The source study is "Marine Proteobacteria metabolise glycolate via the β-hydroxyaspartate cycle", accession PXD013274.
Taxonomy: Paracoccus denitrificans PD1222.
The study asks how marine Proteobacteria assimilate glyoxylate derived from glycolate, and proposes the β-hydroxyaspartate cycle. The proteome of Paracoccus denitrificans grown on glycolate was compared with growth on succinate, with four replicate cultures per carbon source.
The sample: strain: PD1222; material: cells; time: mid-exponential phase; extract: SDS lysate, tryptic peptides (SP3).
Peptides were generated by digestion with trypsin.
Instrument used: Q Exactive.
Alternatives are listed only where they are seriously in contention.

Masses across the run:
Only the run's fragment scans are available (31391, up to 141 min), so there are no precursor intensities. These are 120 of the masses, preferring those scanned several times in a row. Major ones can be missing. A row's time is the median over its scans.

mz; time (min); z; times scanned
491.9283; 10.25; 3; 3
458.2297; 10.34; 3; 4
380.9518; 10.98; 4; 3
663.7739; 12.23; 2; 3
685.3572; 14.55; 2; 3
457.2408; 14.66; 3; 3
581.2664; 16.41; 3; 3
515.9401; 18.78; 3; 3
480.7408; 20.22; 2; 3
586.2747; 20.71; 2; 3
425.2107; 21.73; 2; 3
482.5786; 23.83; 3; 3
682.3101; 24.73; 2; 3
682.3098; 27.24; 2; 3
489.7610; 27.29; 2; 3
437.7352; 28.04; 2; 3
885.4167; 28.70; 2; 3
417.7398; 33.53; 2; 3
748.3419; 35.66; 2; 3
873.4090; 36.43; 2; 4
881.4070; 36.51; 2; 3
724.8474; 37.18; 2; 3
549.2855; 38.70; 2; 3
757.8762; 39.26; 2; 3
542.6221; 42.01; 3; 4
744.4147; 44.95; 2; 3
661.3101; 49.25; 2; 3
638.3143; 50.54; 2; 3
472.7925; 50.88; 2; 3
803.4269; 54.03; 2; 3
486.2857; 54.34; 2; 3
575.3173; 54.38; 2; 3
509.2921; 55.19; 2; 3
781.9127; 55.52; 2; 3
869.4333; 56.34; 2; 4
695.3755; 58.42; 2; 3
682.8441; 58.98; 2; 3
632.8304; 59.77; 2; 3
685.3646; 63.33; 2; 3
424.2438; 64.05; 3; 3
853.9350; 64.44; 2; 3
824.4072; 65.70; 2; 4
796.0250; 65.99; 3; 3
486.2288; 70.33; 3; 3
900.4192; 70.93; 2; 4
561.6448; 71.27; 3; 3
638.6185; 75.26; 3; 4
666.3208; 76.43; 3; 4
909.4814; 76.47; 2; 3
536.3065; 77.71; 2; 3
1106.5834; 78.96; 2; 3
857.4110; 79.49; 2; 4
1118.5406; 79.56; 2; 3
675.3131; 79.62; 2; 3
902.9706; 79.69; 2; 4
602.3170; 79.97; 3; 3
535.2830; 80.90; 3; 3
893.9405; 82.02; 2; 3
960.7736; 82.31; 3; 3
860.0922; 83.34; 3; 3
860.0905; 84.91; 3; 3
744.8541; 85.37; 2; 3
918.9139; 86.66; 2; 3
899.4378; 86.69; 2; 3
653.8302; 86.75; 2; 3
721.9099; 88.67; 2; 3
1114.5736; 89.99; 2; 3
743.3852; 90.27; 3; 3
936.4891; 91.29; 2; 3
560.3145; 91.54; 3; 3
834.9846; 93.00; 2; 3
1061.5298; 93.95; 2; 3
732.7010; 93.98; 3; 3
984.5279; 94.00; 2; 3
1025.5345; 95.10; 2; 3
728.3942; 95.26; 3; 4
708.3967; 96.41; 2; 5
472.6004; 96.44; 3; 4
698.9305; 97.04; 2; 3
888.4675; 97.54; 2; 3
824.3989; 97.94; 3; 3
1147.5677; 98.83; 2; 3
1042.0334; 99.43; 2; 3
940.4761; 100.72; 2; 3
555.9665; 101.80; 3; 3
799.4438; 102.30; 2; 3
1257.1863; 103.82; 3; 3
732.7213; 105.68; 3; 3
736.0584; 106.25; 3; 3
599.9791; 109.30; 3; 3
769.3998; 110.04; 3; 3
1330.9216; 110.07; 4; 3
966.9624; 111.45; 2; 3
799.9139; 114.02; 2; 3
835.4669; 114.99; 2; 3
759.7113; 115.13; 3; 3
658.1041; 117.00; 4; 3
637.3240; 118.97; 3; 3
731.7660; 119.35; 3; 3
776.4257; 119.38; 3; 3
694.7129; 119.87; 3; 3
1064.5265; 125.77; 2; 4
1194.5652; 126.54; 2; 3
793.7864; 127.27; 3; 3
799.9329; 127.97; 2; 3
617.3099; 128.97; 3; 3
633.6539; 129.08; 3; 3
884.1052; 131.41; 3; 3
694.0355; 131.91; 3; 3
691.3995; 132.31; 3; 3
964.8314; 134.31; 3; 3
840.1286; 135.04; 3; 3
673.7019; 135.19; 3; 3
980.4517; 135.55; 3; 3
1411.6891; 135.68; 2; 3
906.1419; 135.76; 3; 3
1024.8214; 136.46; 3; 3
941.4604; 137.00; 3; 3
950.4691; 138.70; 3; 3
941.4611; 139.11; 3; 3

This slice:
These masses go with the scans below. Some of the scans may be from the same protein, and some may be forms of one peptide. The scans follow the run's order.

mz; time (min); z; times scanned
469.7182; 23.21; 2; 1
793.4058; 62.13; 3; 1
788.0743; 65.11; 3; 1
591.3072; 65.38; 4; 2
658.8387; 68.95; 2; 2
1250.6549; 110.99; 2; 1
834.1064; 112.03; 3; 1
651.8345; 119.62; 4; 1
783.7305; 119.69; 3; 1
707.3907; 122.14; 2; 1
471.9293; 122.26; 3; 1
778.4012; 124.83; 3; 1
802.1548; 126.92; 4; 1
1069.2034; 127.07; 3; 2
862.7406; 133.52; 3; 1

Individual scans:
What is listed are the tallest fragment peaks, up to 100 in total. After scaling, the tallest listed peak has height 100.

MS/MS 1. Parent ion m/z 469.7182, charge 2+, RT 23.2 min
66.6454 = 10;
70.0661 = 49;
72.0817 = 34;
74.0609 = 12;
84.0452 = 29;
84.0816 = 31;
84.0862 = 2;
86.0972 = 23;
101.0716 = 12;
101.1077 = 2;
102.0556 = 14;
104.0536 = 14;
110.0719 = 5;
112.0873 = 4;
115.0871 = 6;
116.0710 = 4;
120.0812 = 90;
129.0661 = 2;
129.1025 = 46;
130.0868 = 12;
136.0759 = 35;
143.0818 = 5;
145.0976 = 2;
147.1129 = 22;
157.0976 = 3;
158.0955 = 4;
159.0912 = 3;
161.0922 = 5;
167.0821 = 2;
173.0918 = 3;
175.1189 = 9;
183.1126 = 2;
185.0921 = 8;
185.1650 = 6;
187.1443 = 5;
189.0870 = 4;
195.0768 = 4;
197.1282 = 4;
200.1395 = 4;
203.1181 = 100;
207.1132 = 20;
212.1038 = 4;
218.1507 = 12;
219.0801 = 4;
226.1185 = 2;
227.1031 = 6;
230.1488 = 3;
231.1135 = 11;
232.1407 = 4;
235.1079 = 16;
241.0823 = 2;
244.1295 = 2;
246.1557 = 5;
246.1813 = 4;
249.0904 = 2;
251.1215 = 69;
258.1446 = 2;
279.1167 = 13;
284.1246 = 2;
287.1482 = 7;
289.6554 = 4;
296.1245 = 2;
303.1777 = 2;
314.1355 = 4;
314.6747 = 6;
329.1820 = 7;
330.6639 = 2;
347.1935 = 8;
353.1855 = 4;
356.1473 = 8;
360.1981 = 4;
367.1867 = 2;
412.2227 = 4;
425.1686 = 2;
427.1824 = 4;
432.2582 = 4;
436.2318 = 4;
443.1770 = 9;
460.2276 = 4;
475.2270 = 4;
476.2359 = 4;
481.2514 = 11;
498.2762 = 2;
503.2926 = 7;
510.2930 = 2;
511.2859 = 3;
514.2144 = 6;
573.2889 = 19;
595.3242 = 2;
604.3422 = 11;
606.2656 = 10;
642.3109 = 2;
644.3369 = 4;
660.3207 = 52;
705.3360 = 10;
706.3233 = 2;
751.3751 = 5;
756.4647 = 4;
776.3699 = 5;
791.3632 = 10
Interpreted peaks:
mz,ion
147.1129,y1 +K
218.1507,y2 +A
347.1935,y3 +E
476.2359,y4 +E
573.2889,y5 +P
287.1482,y5++
660.3207,y6 +S
330.6639,y6++
791.3632,y7 +M
279.1167,b2 +FM
129.1025,y1-H2O
130.0868,y1-NH3
200.1395,y2-H2O
329.1820,y3-H2O
642.3109,y6-H2O
251.1215,a2
296.1245,internal-SPE-H2O
314.1355,internal-SPE
356.1473,internal-PEE
427.1824,internal-PEEA
443.1770,internal-SPEE
70.0661,imm P
84.0452,imm E-H2O
84.0816,imm K-NH3
101.1077,imm K
102.0556,imm E
104.0536,imm M
120.0812,imm F
Best hit: FMSPEEAK, 99%

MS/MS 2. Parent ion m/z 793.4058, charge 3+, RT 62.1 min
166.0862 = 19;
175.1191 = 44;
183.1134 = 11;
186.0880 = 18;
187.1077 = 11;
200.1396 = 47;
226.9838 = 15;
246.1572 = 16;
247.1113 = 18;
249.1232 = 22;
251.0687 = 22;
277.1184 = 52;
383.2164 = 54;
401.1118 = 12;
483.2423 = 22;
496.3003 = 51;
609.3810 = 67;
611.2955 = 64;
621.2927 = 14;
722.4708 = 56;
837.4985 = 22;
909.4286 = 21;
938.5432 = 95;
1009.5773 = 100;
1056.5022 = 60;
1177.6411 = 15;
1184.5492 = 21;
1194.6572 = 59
Interpreted peaks:
mz,ion
175.1191,y1 +R
246.1572,y2 +A
383.2164,y3 +H
496.3003,y4 +I
609.3810,y5 +L
722.4708,y6 +I
837.4985,y7 +D
938.5432,y8 +T
1009.5773,y9 +A
1194.6572,y11 +GQ
247.1113,b2 +VM(+15.99)
483.2423,b4 +VH
611.2955,b5 +Q
909.4286,b9
1056.5022,b10 +F
1184.5492,b11 +Q
621.2927,b12++ +G
1177.6411,y11-NH3
183.1134,b2-CH4SO
186.0880,internal-QG
Best hit: VM(+15.99)VHQPSGGFQGQATDILIHAR, 99%

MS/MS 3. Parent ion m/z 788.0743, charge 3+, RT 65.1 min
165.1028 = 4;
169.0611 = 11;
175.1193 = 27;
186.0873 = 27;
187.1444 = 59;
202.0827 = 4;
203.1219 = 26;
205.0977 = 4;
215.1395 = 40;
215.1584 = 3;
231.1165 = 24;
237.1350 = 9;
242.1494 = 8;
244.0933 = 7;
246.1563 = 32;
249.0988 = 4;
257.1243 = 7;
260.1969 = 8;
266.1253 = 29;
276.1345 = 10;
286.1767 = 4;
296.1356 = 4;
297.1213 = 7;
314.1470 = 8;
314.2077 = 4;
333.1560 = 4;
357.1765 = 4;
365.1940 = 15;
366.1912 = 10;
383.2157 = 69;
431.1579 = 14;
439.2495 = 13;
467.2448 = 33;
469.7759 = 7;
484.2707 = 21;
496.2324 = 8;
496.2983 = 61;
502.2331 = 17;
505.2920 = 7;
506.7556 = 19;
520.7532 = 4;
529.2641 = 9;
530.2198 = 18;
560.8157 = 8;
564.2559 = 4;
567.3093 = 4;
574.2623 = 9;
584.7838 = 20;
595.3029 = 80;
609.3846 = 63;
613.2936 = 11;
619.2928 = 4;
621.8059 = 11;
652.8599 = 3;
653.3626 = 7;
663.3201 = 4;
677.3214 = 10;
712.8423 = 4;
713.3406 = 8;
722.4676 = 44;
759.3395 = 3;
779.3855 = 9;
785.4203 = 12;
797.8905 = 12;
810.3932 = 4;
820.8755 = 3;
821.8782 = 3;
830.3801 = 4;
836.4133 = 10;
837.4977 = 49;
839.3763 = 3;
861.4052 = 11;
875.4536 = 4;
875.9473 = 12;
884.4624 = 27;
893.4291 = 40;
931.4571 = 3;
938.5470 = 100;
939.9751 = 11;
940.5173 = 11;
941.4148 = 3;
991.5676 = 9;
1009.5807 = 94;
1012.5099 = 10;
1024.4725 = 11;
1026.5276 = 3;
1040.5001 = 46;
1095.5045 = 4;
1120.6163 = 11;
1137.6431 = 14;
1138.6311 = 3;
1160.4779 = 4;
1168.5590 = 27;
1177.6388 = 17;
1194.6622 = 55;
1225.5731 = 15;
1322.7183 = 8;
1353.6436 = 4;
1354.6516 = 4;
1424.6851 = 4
Compared with scan 2, this peptide measures about 15.99 Da lighter. Recurring here: scan 2's y3, y4, y5, y6, y7, y8, y9 and y11. Shifted by that mass: that scan's b2 to 231.1165, b4 to 467.2448, b5 to 595.3029, b9 to 893.4291, b10 to 1040.5001.
Interpreted peaks:
mz,ion
175.1193,y1 +R
246.1563,y2 +A
383.2157,y3 +H
496.2983,y4 +I
609.3846,y5 +L
722.4676,y6 +I
837.4977,y7 +D
938.5470,y8 +T
469.7759,y8++
1009.5807,y9 +A
505.2920,y9++
1137.6431,y10 +Q
1194.6622,y11 +G
1322.7183,y12 +Q
884.4624,y17++
231.1165,b2 +VM
467.2448,b4 +VH
595.3029,b5 +Q
779.3855,b7 +PS
836.4133,b8 +G
893.4291,b9 +G
1040.5001,b10 +F
520.7532,b10++
1168.5590,b11 +Q
584.7838,b11++
1225.5731,b12 +G
613.2936,b12++
1353.6436,b13 +Q
677.3214,b13++
1424.6851,b14 +A
712.8423,b14++
820.8755,b16++ +TD
366.1912,y3-NH3
991.5676,y9-H2O
1120.6163,y10-NH3
560.8157,y10-NH3++
1177.6388,y11-NH3
652.8599,y12-H2O++
875.4536,y17-H2O++
875.9473,y17-NH3++
939.9751,y18-NH3++
203.1219,a2
439.2495,a4
567.3093,a5
1012.5099,a10
186.0873,internal-QG
202.0827,internal-SGG
205.0977,internal-GF
237.1350,internal-VH
257.1243,internal-GQA
266.1253,internal-HQ
276.1345,internal-FQ
314.1470,internal-QGQ
333.1560,internal-GFQ
365.1940,internal-VHQ
496.2324,internal-MVHQ
574.2623,internal-PSGGFQ
1354.6516,b13 isotope
Best hit: VMVHQPSGGFQGQATDILIHAR, 99%

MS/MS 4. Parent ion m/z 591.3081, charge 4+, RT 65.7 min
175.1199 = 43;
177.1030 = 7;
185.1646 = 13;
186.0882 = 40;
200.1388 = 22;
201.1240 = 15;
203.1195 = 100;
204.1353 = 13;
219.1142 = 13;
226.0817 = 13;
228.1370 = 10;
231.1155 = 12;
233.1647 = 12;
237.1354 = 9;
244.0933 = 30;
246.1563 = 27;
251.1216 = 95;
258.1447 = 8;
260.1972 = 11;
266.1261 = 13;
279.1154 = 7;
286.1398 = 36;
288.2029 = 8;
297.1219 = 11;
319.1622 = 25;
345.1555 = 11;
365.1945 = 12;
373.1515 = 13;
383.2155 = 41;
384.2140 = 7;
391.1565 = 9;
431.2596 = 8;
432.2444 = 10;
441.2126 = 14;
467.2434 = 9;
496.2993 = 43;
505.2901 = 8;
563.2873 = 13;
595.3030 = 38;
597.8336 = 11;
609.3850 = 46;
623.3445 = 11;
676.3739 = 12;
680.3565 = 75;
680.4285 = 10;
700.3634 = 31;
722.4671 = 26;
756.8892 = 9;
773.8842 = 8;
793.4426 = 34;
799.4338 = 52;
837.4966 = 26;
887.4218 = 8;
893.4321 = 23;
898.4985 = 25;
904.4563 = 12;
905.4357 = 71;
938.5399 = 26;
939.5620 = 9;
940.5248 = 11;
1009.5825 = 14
Same neutral mass as scan 3, in a different charge state. Shared peaks include that scan's y3, y4, y5, y6, y7, y8, y9 and y9++.
Interpreted peaks:
mz,ion
175.1199,y1 +R
246.1563,y2 +A
383.2155,y3 +H
496.2993,y4 +I
609.3850,y5 +L
722.4671,y6 +I
837.4966,y7 +D
938.5399,y8 +T
1009.5825,y9 +A
505.2901,y9++
597.8336,y11++ +GQ
231.1155,b2 +VM
467.2434,b4 +VH
595.3030,b5 +Q
893.4321,b9
203.1195,a2
365.1945,internal-VHQ
Best hit: VMVHQPSGGFQGQATDILIHAR, 99%

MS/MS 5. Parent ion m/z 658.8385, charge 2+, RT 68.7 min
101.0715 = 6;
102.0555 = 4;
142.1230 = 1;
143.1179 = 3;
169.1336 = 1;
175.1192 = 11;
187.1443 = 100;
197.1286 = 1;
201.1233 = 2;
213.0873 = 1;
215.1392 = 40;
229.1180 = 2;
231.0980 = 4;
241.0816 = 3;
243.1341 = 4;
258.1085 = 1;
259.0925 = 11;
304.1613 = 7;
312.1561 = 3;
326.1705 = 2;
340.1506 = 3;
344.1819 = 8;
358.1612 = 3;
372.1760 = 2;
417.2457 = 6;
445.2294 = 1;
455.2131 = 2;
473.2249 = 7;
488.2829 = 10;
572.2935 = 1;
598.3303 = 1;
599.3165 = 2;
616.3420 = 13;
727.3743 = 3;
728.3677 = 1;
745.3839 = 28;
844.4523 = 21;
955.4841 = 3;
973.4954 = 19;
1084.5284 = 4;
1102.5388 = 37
Interpreted peaks:
mz,ion
175.1192,y1 +R
304.1613,y2 +E
417.2457,y3 +L
488.2829,y4 +A
616.3420,y5 +Q
745.3839,y6 +E
844.4523,y7 +V
973.4954,y8 +E
1102.5388,y9 +E
215.1392,b2 +TL
344.1819,b3 +E
473.2249,b4 +E
572.2935,b5 +V
598.3303,y5-H2O
599.3165,y5-NH3
727.3743,y6-H2O
955.4841,y8-H2O
1084.5284,y9-H2O
197.1286,b2-H2O
326.1705,b3-H2O
455.2131,b4-H2O
187.1443,a2
445.2294,a4
201.1233,internal-EV-CO
229.1180,internal-EV
231.0980,internal-EE-CO
241.0816,internal-EE-H2O
243.1341,internal-LE
258.1085,internal-EQ
259.0925,internal-EE
340.1506,internal-EEV-H2O
358.1612,internal-EEV
372.1760,internal-LEE
101.0715,imm Q
102.0555,imm E
Best hit: TLEEVEQALER, 99%

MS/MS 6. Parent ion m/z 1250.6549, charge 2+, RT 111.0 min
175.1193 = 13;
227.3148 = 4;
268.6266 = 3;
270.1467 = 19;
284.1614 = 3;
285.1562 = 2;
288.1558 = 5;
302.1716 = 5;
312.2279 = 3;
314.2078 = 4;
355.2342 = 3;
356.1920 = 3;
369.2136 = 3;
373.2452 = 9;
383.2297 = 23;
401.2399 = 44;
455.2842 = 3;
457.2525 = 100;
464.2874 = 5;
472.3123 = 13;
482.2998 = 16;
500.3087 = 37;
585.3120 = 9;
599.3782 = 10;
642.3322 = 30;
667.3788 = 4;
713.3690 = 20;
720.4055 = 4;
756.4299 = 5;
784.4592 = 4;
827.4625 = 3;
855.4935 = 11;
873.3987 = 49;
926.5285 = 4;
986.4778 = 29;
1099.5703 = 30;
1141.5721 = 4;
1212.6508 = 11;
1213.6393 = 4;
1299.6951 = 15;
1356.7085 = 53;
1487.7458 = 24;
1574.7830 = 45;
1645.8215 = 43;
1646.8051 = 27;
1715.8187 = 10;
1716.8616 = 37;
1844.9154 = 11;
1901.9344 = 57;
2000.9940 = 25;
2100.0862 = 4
Interpreted peaks:
mz,ion
175.1193,y1 +R
457.2525,y4 +PGQ
585.3120,y5 +Q
642.3322,y6 +G
713.3690,y7 +A
873.3987,y8 +C(+57.02)
986.4778,y9 +L
1099.5703,y10 +L
1212.6508,y11 +L
1299.6951,y12 +S
1356.7085,y13 +G
1487.7458,y14 +M
1574.7830,y15 +S
1645.8215,y16 +A
1716.8616,y17 +A
1844.9154,y18 +Q
1901.9344,y19 +G
2000.9940,y20 +V
2100.0862,y21 +V
288.1558,b3 +VST
401.2399,b4 +L
500.3087,b5 +V
599.3782,b6 +V
784.4592,b8 +GQ
855.4935,b9 +A
926.5285,b10 +A
270.1467,b3-H2O
383.2297,b4-H2O
482.2998,b5-H2O
373.2452,a4
472.3123,a5
284.1614,internal-STL-H2O
285.1562,internal-VGQ
302.1716,internal-STL
312.2279,internal-LVV
314.2078,internal-TLV
356.1920,internal-VGQA
Best hit: VSTLVVGQAASMGSLLLC(+57.02)AGQPGQR, 99%

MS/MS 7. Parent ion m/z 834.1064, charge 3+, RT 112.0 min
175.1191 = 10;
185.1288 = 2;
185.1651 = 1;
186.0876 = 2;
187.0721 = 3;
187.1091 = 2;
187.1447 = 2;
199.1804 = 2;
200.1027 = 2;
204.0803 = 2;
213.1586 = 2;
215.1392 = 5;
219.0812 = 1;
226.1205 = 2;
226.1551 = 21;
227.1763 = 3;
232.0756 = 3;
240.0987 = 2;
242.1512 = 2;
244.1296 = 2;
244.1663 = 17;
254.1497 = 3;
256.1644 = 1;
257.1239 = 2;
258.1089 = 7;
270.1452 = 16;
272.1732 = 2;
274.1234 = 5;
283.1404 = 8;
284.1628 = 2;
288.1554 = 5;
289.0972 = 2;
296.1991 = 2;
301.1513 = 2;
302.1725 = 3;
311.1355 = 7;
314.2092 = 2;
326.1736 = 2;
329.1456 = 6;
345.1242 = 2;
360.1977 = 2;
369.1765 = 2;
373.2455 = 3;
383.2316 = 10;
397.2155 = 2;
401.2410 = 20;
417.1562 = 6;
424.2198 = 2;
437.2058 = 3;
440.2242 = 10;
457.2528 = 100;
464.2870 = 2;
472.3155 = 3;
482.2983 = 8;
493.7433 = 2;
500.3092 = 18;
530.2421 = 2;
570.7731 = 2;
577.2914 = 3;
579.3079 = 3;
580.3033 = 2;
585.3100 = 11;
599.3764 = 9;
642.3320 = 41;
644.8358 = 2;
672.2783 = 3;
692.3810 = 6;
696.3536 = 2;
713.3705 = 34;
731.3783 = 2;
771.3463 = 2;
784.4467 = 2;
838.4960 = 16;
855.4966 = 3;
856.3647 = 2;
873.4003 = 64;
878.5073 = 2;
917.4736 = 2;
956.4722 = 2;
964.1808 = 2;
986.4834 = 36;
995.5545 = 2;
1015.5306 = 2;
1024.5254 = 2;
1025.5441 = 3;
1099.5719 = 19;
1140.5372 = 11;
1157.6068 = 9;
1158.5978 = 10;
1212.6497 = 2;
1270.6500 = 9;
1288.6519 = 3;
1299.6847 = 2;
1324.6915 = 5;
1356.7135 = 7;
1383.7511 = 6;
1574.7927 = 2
Same neutral mass as scan 6, in a different charge state. The peaks in common include scan 6's y7, y8, y9, y10, y11, y12, y13 and y15.
Interpreted peaks:
mz,ion
175.1191,y1 +R
360.1977,y3 +GQ
457.2528,y4 +P
585.3100,y5 +Q
642.3320,y6 +G
713.3705,y7 +A
873.4003,y8 +C(+57.02)
437.2058,y8++
986.4834,y9 +L
493.7433,y9++
1099.5719,y10 +L
1212.6497,y11 +L
1299.6847,y12 +S
1356.7135,y13 +G
1574.7927,y15 +SM
1157.6068,y23++
187.1091,b2 +VS
288.1554,b3 +T
401.2410,b4 +L
500.3092,b5 +V
599.3764,b6 +V
784.4467,b8 +GQ
855.4966,b9 +A
1288.6519,b14
440.2242,y4-NH3
696.3536,y7-NH3
856.3647,y8-NH3
270.1452,b3-H2O
383.2316,b4-H2O
482.2983,b5-H2O
995.5545,b11-H2O
1270.6500,b14-H2O
373.2455,a4
472.3155,a5
185.1651,internal-LV-CO
186.0876,internal-GQ
187.1447,internal-TL-CO
199.1804,internal-LL-CO
200.1027,internal-QA
204.0803,internal-C(+57.02)A-CO
213.1586,internal-LV
215.1392,internal-TL
219.0812,internal-SM
226.1205,internal-QP
227.1763,internal-LL
232.0756,internal-C(+57.02)A
256.1644,internal-VVG
257.1239,internal-GQA
274.1234,internal-LC(+57.02)
283.1404,internal-GQP
284.1628,internal-STL-H2O
289.0972,internal-C(+57.02)AG
296.1991,internal-TLV-H2O
302.1725,internal-STL
314.2092,internal-TLV
417.1562,internal-C(+57.02)AGQ
Best hit: VSTLVVGQAASMGSLLLC(+57.02)AGQPGQR, 99%

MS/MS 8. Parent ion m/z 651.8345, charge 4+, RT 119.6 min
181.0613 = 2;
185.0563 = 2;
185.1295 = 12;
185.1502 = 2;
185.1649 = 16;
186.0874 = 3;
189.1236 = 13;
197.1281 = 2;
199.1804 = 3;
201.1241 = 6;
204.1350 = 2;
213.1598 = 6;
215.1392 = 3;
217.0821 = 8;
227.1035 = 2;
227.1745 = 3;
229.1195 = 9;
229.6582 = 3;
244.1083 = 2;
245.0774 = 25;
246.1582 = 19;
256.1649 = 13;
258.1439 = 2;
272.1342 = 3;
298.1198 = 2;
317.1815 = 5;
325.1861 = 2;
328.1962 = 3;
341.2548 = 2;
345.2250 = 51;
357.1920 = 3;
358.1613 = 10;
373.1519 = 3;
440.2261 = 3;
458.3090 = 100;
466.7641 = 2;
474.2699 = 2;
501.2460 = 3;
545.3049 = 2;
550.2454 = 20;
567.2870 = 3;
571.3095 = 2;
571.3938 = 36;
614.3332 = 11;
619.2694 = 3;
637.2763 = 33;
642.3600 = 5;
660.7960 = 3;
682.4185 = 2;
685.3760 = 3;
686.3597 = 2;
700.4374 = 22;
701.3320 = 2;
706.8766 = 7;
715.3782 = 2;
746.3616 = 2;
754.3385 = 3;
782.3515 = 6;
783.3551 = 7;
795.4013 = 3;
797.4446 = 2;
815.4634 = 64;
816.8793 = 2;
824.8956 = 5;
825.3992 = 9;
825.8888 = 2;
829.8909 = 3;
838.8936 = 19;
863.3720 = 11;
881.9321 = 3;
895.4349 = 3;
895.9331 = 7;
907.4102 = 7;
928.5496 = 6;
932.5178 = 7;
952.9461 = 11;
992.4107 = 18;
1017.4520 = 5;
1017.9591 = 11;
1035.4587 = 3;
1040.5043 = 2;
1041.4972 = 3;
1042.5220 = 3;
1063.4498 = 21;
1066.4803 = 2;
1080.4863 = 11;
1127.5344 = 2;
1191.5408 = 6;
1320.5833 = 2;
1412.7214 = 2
Interpreted peaks:
mz,ion
246.1582,y2 +AR
345.2250,y3 +V
458.3090,y4 +L
229.6582,y4++
571.3938,y5 +I
700.4374,y6 +E
815.4634,y7 +D
928.5496,y8 +I
272.1342,b2 +DR
550.2454,b4 +FM
637.2763,b5 +S
863.3720,b7 +PE
992.4107,b8 +E
1063.4498,b9 +A
1191.5408,b10 +K
1320.5833,b11 +E
660.7960,b11++
782.3515,b13++ +WG
838.8936,b14++ +L
895.4349,b15++ +I
952.9461,b16++ +D
328.1962,y3-NH3
682.4185,y6-H2O
797.4446,y7-H2O
619.2694,b5-H2O
829.8909,b14-H2O++
1035.4587,a9
185.1649,internal-LV-CO
199.1804,internal-LI-CO
201.1241,internal-ID-CO
213.1598,internal-LV
217.0821,internal-DE-CO
227.1035,internal-PE
227.1745,internal-LI
229.1195,internal-ID
244.1083,internal-WG
245.0774,internal-DE
258.1439,internal-KE
357.1920,internal-WGL
358.1613,internal-IDE
373.1519,internal-EWG
501.2460,internal-KEWG
895.9331,b15++ isotope
Best hit: DRFMSPEEAKEWGLIDEILVAR, 99%

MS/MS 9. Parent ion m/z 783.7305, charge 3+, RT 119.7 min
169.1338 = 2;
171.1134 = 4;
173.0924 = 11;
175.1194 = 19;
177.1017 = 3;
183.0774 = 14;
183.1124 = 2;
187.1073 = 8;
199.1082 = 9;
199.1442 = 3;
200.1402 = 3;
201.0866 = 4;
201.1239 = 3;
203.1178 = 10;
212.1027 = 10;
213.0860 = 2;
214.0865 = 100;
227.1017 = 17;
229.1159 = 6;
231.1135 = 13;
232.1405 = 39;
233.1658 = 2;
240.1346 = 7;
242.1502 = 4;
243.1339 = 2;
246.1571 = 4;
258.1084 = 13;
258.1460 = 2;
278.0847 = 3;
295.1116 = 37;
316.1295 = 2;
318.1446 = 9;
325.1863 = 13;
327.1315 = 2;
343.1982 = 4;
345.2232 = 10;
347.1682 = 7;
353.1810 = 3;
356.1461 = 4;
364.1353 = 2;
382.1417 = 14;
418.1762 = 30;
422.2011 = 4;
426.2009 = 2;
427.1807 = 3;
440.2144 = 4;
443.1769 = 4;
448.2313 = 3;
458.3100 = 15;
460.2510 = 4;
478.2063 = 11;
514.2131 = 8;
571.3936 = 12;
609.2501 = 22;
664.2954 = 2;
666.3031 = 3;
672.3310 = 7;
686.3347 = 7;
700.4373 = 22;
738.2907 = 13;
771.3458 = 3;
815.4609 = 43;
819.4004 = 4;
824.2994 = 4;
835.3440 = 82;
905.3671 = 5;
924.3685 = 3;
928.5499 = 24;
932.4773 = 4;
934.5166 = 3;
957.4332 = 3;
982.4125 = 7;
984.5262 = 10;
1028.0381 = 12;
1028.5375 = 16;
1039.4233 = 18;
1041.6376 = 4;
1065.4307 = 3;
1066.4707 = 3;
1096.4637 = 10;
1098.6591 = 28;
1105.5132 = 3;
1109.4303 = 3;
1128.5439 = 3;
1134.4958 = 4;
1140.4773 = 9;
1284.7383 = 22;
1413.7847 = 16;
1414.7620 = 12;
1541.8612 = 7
Against scan 8, the neutral mass is about 255.14 Da lighter. The peaks in common include scan 8's y2, y3, y4, y5, y6, y7 and y8. Shifted by that mass: scan 8's b4 to 295.1116 (b2 here), b5 to 382.1417 (b3 here).
Interpreted peaks:
mz,ion
175.1194,y1 +R
246.1571,y2 +A
345.2232,y3 +V
458.3100,y4 +L
571.3936,y5 +I
700.4373,y6 +E
815.4609,y7 +D
928.5499,y8 +I
1041.6376,y9 +L
1098.6591,y10 +G
1284.7383,y11 +W
1413.7847,y12 +E
1541.8612,y13 +K
984.5262,y17++
1028.0381,y18++ +S
295.1116,b2 +FM(+15.99)
382.1417,b3 +S
231.1135,b2-CH4SO
318.1446,b3-CH4SO
364.1353,b3-H2O
356.1461,internal-PEE
427.1807,internal-PEEA
443.1769,internal-SPEE
1028.5375,y18++ isotope
Best hit: FM(+15.99)SPEEAKEWGLIDEILVAR, 99%

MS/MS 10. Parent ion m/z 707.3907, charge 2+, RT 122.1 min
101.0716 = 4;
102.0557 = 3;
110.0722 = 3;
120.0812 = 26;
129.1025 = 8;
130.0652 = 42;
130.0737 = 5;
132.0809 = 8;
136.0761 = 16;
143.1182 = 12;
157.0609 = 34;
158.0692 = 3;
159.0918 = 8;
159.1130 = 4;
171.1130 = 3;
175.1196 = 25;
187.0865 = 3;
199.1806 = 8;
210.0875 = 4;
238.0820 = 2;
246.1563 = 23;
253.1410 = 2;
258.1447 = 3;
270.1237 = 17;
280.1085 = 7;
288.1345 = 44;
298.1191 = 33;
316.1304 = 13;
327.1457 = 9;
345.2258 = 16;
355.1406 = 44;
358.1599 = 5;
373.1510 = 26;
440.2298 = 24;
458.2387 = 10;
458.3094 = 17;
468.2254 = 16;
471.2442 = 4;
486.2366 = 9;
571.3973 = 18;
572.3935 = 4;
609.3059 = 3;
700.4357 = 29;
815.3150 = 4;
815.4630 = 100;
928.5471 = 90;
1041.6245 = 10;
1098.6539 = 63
Relative to scan 8, the neutral mass is about 1190.54 Da lighter. The peaks in common include that scan's y2, y3, y4, y5, y6, y7 and y8.
Interpreted peaks:
mz,ion
175.1196,y1 +R
246.1563,y2 +A
345.2258,y3 +V
458.3094,y4 +L
571.3973,y5 +I
700.4357,y6 +E
815.4630,y7 +D
928.5471,y8 +I
1041.6245,y9 +L
1098.6539,y10 +G
316.1304,b2 +EW
373.1510,b3 +G
486.2366,b4 +L
298.1191,b2-H2O
355.1406,b3-H2O
468.2254,b4-H2O
102.0557,a1
288.1345,a2
458.2387,a4
143.1182,internal-GL-CO
171.1130,internal-GL
358.1599,internal-IDE
471.2442,internal-LIDE
159.0918,imm W
Best hit: EWGLIDEILVAR, 99%

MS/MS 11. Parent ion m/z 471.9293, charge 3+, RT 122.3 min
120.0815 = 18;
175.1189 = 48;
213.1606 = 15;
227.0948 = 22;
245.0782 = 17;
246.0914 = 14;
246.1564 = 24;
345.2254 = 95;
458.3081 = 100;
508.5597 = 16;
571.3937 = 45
Same neutral mass as scan 10, at another charge and at about the same time. Shared peaks include that scan's y1, y2, y3, y4 and y5.
Interpreted peaks:
mz,ion
175.1189,y1 +R
246.1564,y2 +A
345.2254,y3 +V
458.3081,y4 +L
571.3937,y5 +I
213.1606,internal-LV
245.0782,internal-DE
Best hit: EWGLIDEILVAR, 90%

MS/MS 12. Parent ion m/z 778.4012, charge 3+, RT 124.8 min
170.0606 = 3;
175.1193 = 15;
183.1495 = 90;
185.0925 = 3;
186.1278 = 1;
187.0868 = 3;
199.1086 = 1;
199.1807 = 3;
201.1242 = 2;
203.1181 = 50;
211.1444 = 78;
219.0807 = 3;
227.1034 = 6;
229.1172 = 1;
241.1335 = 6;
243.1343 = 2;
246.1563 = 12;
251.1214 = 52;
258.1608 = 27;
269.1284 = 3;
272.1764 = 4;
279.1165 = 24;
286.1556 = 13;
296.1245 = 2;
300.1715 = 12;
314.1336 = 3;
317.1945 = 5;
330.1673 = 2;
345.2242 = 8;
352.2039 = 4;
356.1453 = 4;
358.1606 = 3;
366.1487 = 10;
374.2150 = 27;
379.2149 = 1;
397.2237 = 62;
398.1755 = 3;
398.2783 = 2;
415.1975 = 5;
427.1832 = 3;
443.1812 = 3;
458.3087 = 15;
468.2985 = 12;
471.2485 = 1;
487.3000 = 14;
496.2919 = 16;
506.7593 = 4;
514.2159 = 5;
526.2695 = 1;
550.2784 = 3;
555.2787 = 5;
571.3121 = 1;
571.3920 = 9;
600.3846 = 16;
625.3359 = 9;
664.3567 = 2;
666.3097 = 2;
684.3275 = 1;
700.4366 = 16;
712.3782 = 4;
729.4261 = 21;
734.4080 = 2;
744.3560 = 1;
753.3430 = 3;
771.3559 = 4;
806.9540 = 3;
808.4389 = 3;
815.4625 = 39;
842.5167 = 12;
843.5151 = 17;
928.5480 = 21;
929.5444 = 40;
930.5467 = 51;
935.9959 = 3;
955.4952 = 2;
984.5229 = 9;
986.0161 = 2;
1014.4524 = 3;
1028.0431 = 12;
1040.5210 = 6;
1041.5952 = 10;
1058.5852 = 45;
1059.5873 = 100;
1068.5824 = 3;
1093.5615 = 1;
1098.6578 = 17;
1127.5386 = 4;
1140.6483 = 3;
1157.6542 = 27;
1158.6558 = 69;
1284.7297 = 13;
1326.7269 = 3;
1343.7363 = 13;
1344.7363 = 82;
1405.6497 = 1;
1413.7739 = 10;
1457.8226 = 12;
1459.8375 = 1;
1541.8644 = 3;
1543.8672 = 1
Against scan 9, this peptide measures about 15.99 Da lighter. Recurring here: that scan's y7, y8, y10, y11, y12, y13, y17++ and y18++. Moved by the same mass: scan 9's b2 to 279.1165, b3 to 366.1487.
Interpreted peaks:
mz,ion
175.1193,y1 +R
246.1563,y2 +A
345.2242,y3 +V
458.3087,y4 +L
571.3920,y5 +I
700.4366,y6 +E
815.4625,y7 +D
928.5480,y8 +I
1098.6578,y10 +GL
1284.7297,y11 +W
1413.7739,y12 +E
1541.8644,y13 +K
806.9540,y14++ +A
935.9959,y16++ +EE
984.5229,y17++ +P
1028.0431,y18++ +S
1093.5615,y19++ +M
279.1165,b2 +FM
366.1487,b3 +S
1405.6497,b12
251.1214,a2
296.1245,internal-SPE-H2O
314.1336,internal-SPE
356.1453,internal-PEE
358.1606,internal-IDE
427.1832,internal-PEEA
471.2485,internal-LIDE
555.2787,internal-PEEAK
Best hit: FMSPEEAKEWGLIDEILVAR, 99%

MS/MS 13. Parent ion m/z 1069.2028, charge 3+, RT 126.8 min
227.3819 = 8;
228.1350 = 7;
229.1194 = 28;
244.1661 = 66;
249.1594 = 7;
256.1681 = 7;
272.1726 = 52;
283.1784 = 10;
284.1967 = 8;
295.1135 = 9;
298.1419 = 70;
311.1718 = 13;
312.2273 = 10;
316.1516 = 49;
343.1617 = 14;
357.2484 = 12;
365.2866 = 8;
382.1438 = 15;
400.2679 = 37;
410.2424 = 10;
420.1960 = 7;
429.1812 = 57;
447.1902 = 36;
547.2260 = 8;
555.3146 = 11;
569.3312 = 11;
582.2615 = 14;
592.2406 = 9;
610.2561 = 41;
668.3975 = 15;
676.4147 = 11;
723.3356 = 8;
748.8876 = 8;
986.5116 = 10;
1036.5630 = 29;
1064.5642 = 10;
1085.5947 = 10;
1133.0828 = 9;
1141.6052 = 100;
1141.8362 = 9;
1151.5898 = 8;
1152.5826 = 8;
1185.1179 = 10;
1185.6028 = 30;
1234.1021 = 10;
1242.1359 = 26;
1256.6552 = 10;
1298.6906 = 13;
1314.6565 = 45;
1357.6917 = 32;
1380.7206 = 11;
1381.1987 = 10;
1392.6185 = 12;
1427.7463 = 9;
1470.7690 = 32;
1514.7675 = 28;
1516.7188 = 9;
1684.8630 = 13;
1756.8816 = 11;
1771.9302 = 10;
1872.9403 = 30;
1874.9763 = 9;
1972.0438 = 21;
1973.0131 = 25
Interpreted peaks:
mz,ion
272.1726,y2 +PR
400.2679,y3 +K
676.4147,y5 +YI
1036.5630,y8 +TMQ
1151.5898,y9 +D
1314.6565,y10 +Y
1427.7463,y11 +I
1514.7675,y12 +S
1684.8630,y14 +GL
1771.9302,y15 +S
1872.9403,y16 +T
1972.0438,y17 +V
986.5116,y17++
1064.5642,y19++ +GV
1141.6052,y21++ +PG
1185.1179,y22++ +S
1242.1359,y23++ +N
1298.6906,y24++ +I
229.1194,b2 +DI
316.1516,b3 +S
447.1902,b4 +M
610.2561,b5 +Y
723.3356,b6 +I
748.8876,y12-H2O++
1133.0828,y21-NH3++
298.1419,b3-H2O
429.1812,b4-H2O
592.2406,b5-H2O
582.2615,a5
228.1350,internal-IN
256.1681,internal-GVV
295.1135,internal-MY
311.1718,internal-PGGV
382.1438,internal-SMY
410.2424,internal-PGGVV
Best hit: DISMYINSPGGVVTSGLSIYDTMQYIKPR, 99%
Probably mixed in: IVVAGDILTDGAVQGWWIPK (2+), giving y2 244.1661, b3 312.2273, y3 357.2484, b6 555.3146, b7 668.3975, y12 1357.6917, y13 1470.7690

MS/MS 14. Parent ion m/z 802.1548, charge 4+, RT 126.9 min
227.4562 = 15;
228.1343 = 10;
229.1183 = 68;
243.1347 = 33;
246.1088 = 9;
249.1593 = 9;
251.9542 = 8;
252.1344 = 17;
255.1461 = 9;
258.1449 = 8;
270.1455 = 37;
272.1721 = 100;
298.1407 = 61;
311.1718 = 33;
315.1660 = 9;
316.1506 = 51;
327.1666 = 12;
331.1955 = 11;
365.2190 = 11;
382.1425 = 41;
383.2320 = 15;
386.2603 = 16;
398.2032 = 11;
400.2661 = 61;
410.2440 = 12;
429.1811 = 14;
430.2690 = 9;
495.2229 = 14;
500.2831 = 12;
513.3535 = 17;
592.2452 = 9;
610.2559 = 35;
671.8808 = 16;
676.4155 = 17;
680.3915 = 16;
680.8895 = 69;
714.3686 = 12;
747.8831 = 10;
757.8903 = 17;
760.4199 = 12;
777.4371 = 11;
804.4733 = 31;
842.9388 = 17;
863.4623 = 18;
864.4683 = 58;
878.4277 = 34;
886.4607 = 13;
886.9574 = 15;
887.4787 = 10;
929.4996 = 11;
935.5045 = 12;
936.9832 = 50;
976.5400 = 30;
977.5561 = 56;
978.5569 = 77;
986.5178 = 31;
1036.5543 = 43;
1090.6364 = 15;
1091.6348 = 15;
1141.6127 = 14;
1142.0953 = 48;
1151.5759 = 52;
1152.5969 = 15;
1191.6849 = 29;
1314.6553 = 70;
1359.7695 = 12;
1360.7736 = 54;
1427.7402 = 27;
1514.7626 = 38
Same neutral mass as scan 13, at another charge and at about the same time. Recurring here: that scan's y5, y8, y9, y10, y11, y12, y17++ and y21++.
Interpreted peaks:
mz,ion
272.1721,y2 +PR
400.2661,y3 +K
513.3535,y4 +I
676.4155,y5 +Y
804.4733,y6 +Q
935.5045,y7 +M
1036.5543,y8 +T
1151.5759,y9 +D
1314.6553,y10 +Y
1427.7402,y11 +I
714.3686,y11++
1514.7626,y12 +S
757.8903,y12++
842.9388,y14++ +GL
886.4607,y15++ +S
936.9832,y16++ +T
986.5178,y17++ +V
1141.6127,y21++
229.1183,b2 +DI
316.1506,b3 +S
610.2559,b5 +MY
255.1461,y2-NH3
298.1407,b3-H2O
429.1811,b4-H2O
592.2452,b5-H2O
228.1343,internal-IN
246.1088,internal-TSG
258.1449,internal-SGL
311.1718,internal-PGGV
315.1660,internal-INS
382.1425,internal-SMY
886.9574,y15++ isotope
Best hit: DISMYINSPGGVVTSGLSIYDTMQYIKPR, 99%

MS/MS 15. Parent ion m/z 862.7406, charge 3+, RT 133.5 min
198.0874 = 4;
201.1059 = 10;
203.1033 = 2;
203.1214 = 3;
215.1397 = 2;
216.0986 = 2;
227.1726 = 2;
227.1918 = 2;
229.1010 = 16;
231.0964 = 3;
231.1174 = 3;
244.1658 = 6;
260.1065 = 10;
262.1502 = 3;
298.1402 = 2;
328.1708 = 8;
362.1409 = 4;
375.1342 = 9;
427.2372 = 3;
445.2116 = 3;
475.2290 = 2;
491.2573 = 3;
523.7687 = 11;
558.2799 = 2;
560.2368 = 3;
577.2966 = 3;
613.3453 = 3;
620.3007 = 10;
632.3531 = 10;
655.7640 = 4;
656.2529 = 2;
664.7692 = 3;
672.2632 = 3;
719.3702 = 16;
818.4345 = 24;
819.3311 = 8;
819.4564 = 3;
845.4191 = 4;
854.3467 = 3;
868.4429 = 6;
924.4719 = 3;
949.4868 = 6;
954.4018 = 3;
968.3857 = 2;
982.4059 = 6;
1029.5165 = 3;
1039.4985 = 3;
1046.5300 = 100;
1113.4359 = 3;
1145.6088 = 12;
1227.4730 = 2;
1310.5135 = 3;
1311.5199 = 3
Interpreted peaks:
mz,ion
262.1502,y2 +SR
491.2573,y4 +QT
620.3007,y5 +E
719.3702,y6 +V
818.4345,y7 +V
949.4868,y8 +M
1046.5300,y9 +P
523.7687,y9++
1145.6088,y10 +V
260.1065,b2 +MQ
375.1342,b3 +D
672.2632,b6 +PAE
819.3311,b7 +F
982.4059,b8 +Y
1113.4359,b9 +M
1227.4730,b10 +N
1029.5165,y9-NH3
1310.5135,b11-H2O
1311.5199,b11-NH3
954.4018,a8
198.0874,internal-NT-H2O
201.1059,internal-PM-CO
203.1214,internal-MV-CO
215.1397,internal-TL
216.0986,internal-NT
229.1010,internal-PM
231.1174,internal-MV
298.1402,internal-PAE
328.1708,internal-VPM
427.2372,internal-VPMV
445.2116,internal-PAEF
Best hit: MQDPAEFYMNTLVPMVVEQTSR, 99%

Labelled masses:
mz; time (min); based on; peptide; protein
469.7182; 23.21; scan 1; FMSPEEAK; clpP
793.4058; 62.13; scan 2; VM(+15.99)VHQPSGGFQGQATDILIHAR; clpP
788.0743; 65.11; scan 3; VMVHQPSGGFQGQATDILIHAR; clpP
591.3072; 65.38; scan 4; VMVHQPSGGFQGQATDILIHAR; clpP
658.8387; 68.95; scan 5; TLEEVEQALER; clpP
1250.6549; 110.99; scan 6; VSTLVVGQAASMGSLLLC(+57.02)AGQPGQR; clpP
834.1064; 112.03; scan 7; VSTLVVGQAASMGSLLLC(+57.02)AGQPGQR; clpP
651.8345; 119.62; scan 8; DRFMSPEEAKEWGLIDEILVAR; clpP
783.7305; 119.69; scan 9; FM(+15.99)SPEEAKEWGLIDEILVAR; clpP
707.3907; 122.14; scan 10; EWGLIDEILVAR; clpP
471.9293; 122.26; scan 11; EWGLIDEILVAR; clpP
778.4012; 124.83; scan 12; FMSPEEAKEWGLIDEILVAR; clpP
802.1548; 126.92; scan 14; DISMYINSPGGVVTSGLSIYDTMQYIKPR; clpP
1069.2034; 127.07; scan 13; DISMYINSPGGVVTSGLSIYDTMQYIKPR; clpP
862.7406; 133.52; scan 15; MQDPAEFYMNTLVPMVVEQTSR; clpP

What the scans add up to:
- Scans 1, 2, 3, 4, 5, 6, 7, 8, 9, 10, 11, 12, 13, 14 and 15: 9 peptides of ATP-dependent Clp protease proteolytic subunit (clpP, A1B1H6). These scans cover residues 1-22, 68-121, 129-150 and 170-202 of its 209 residues.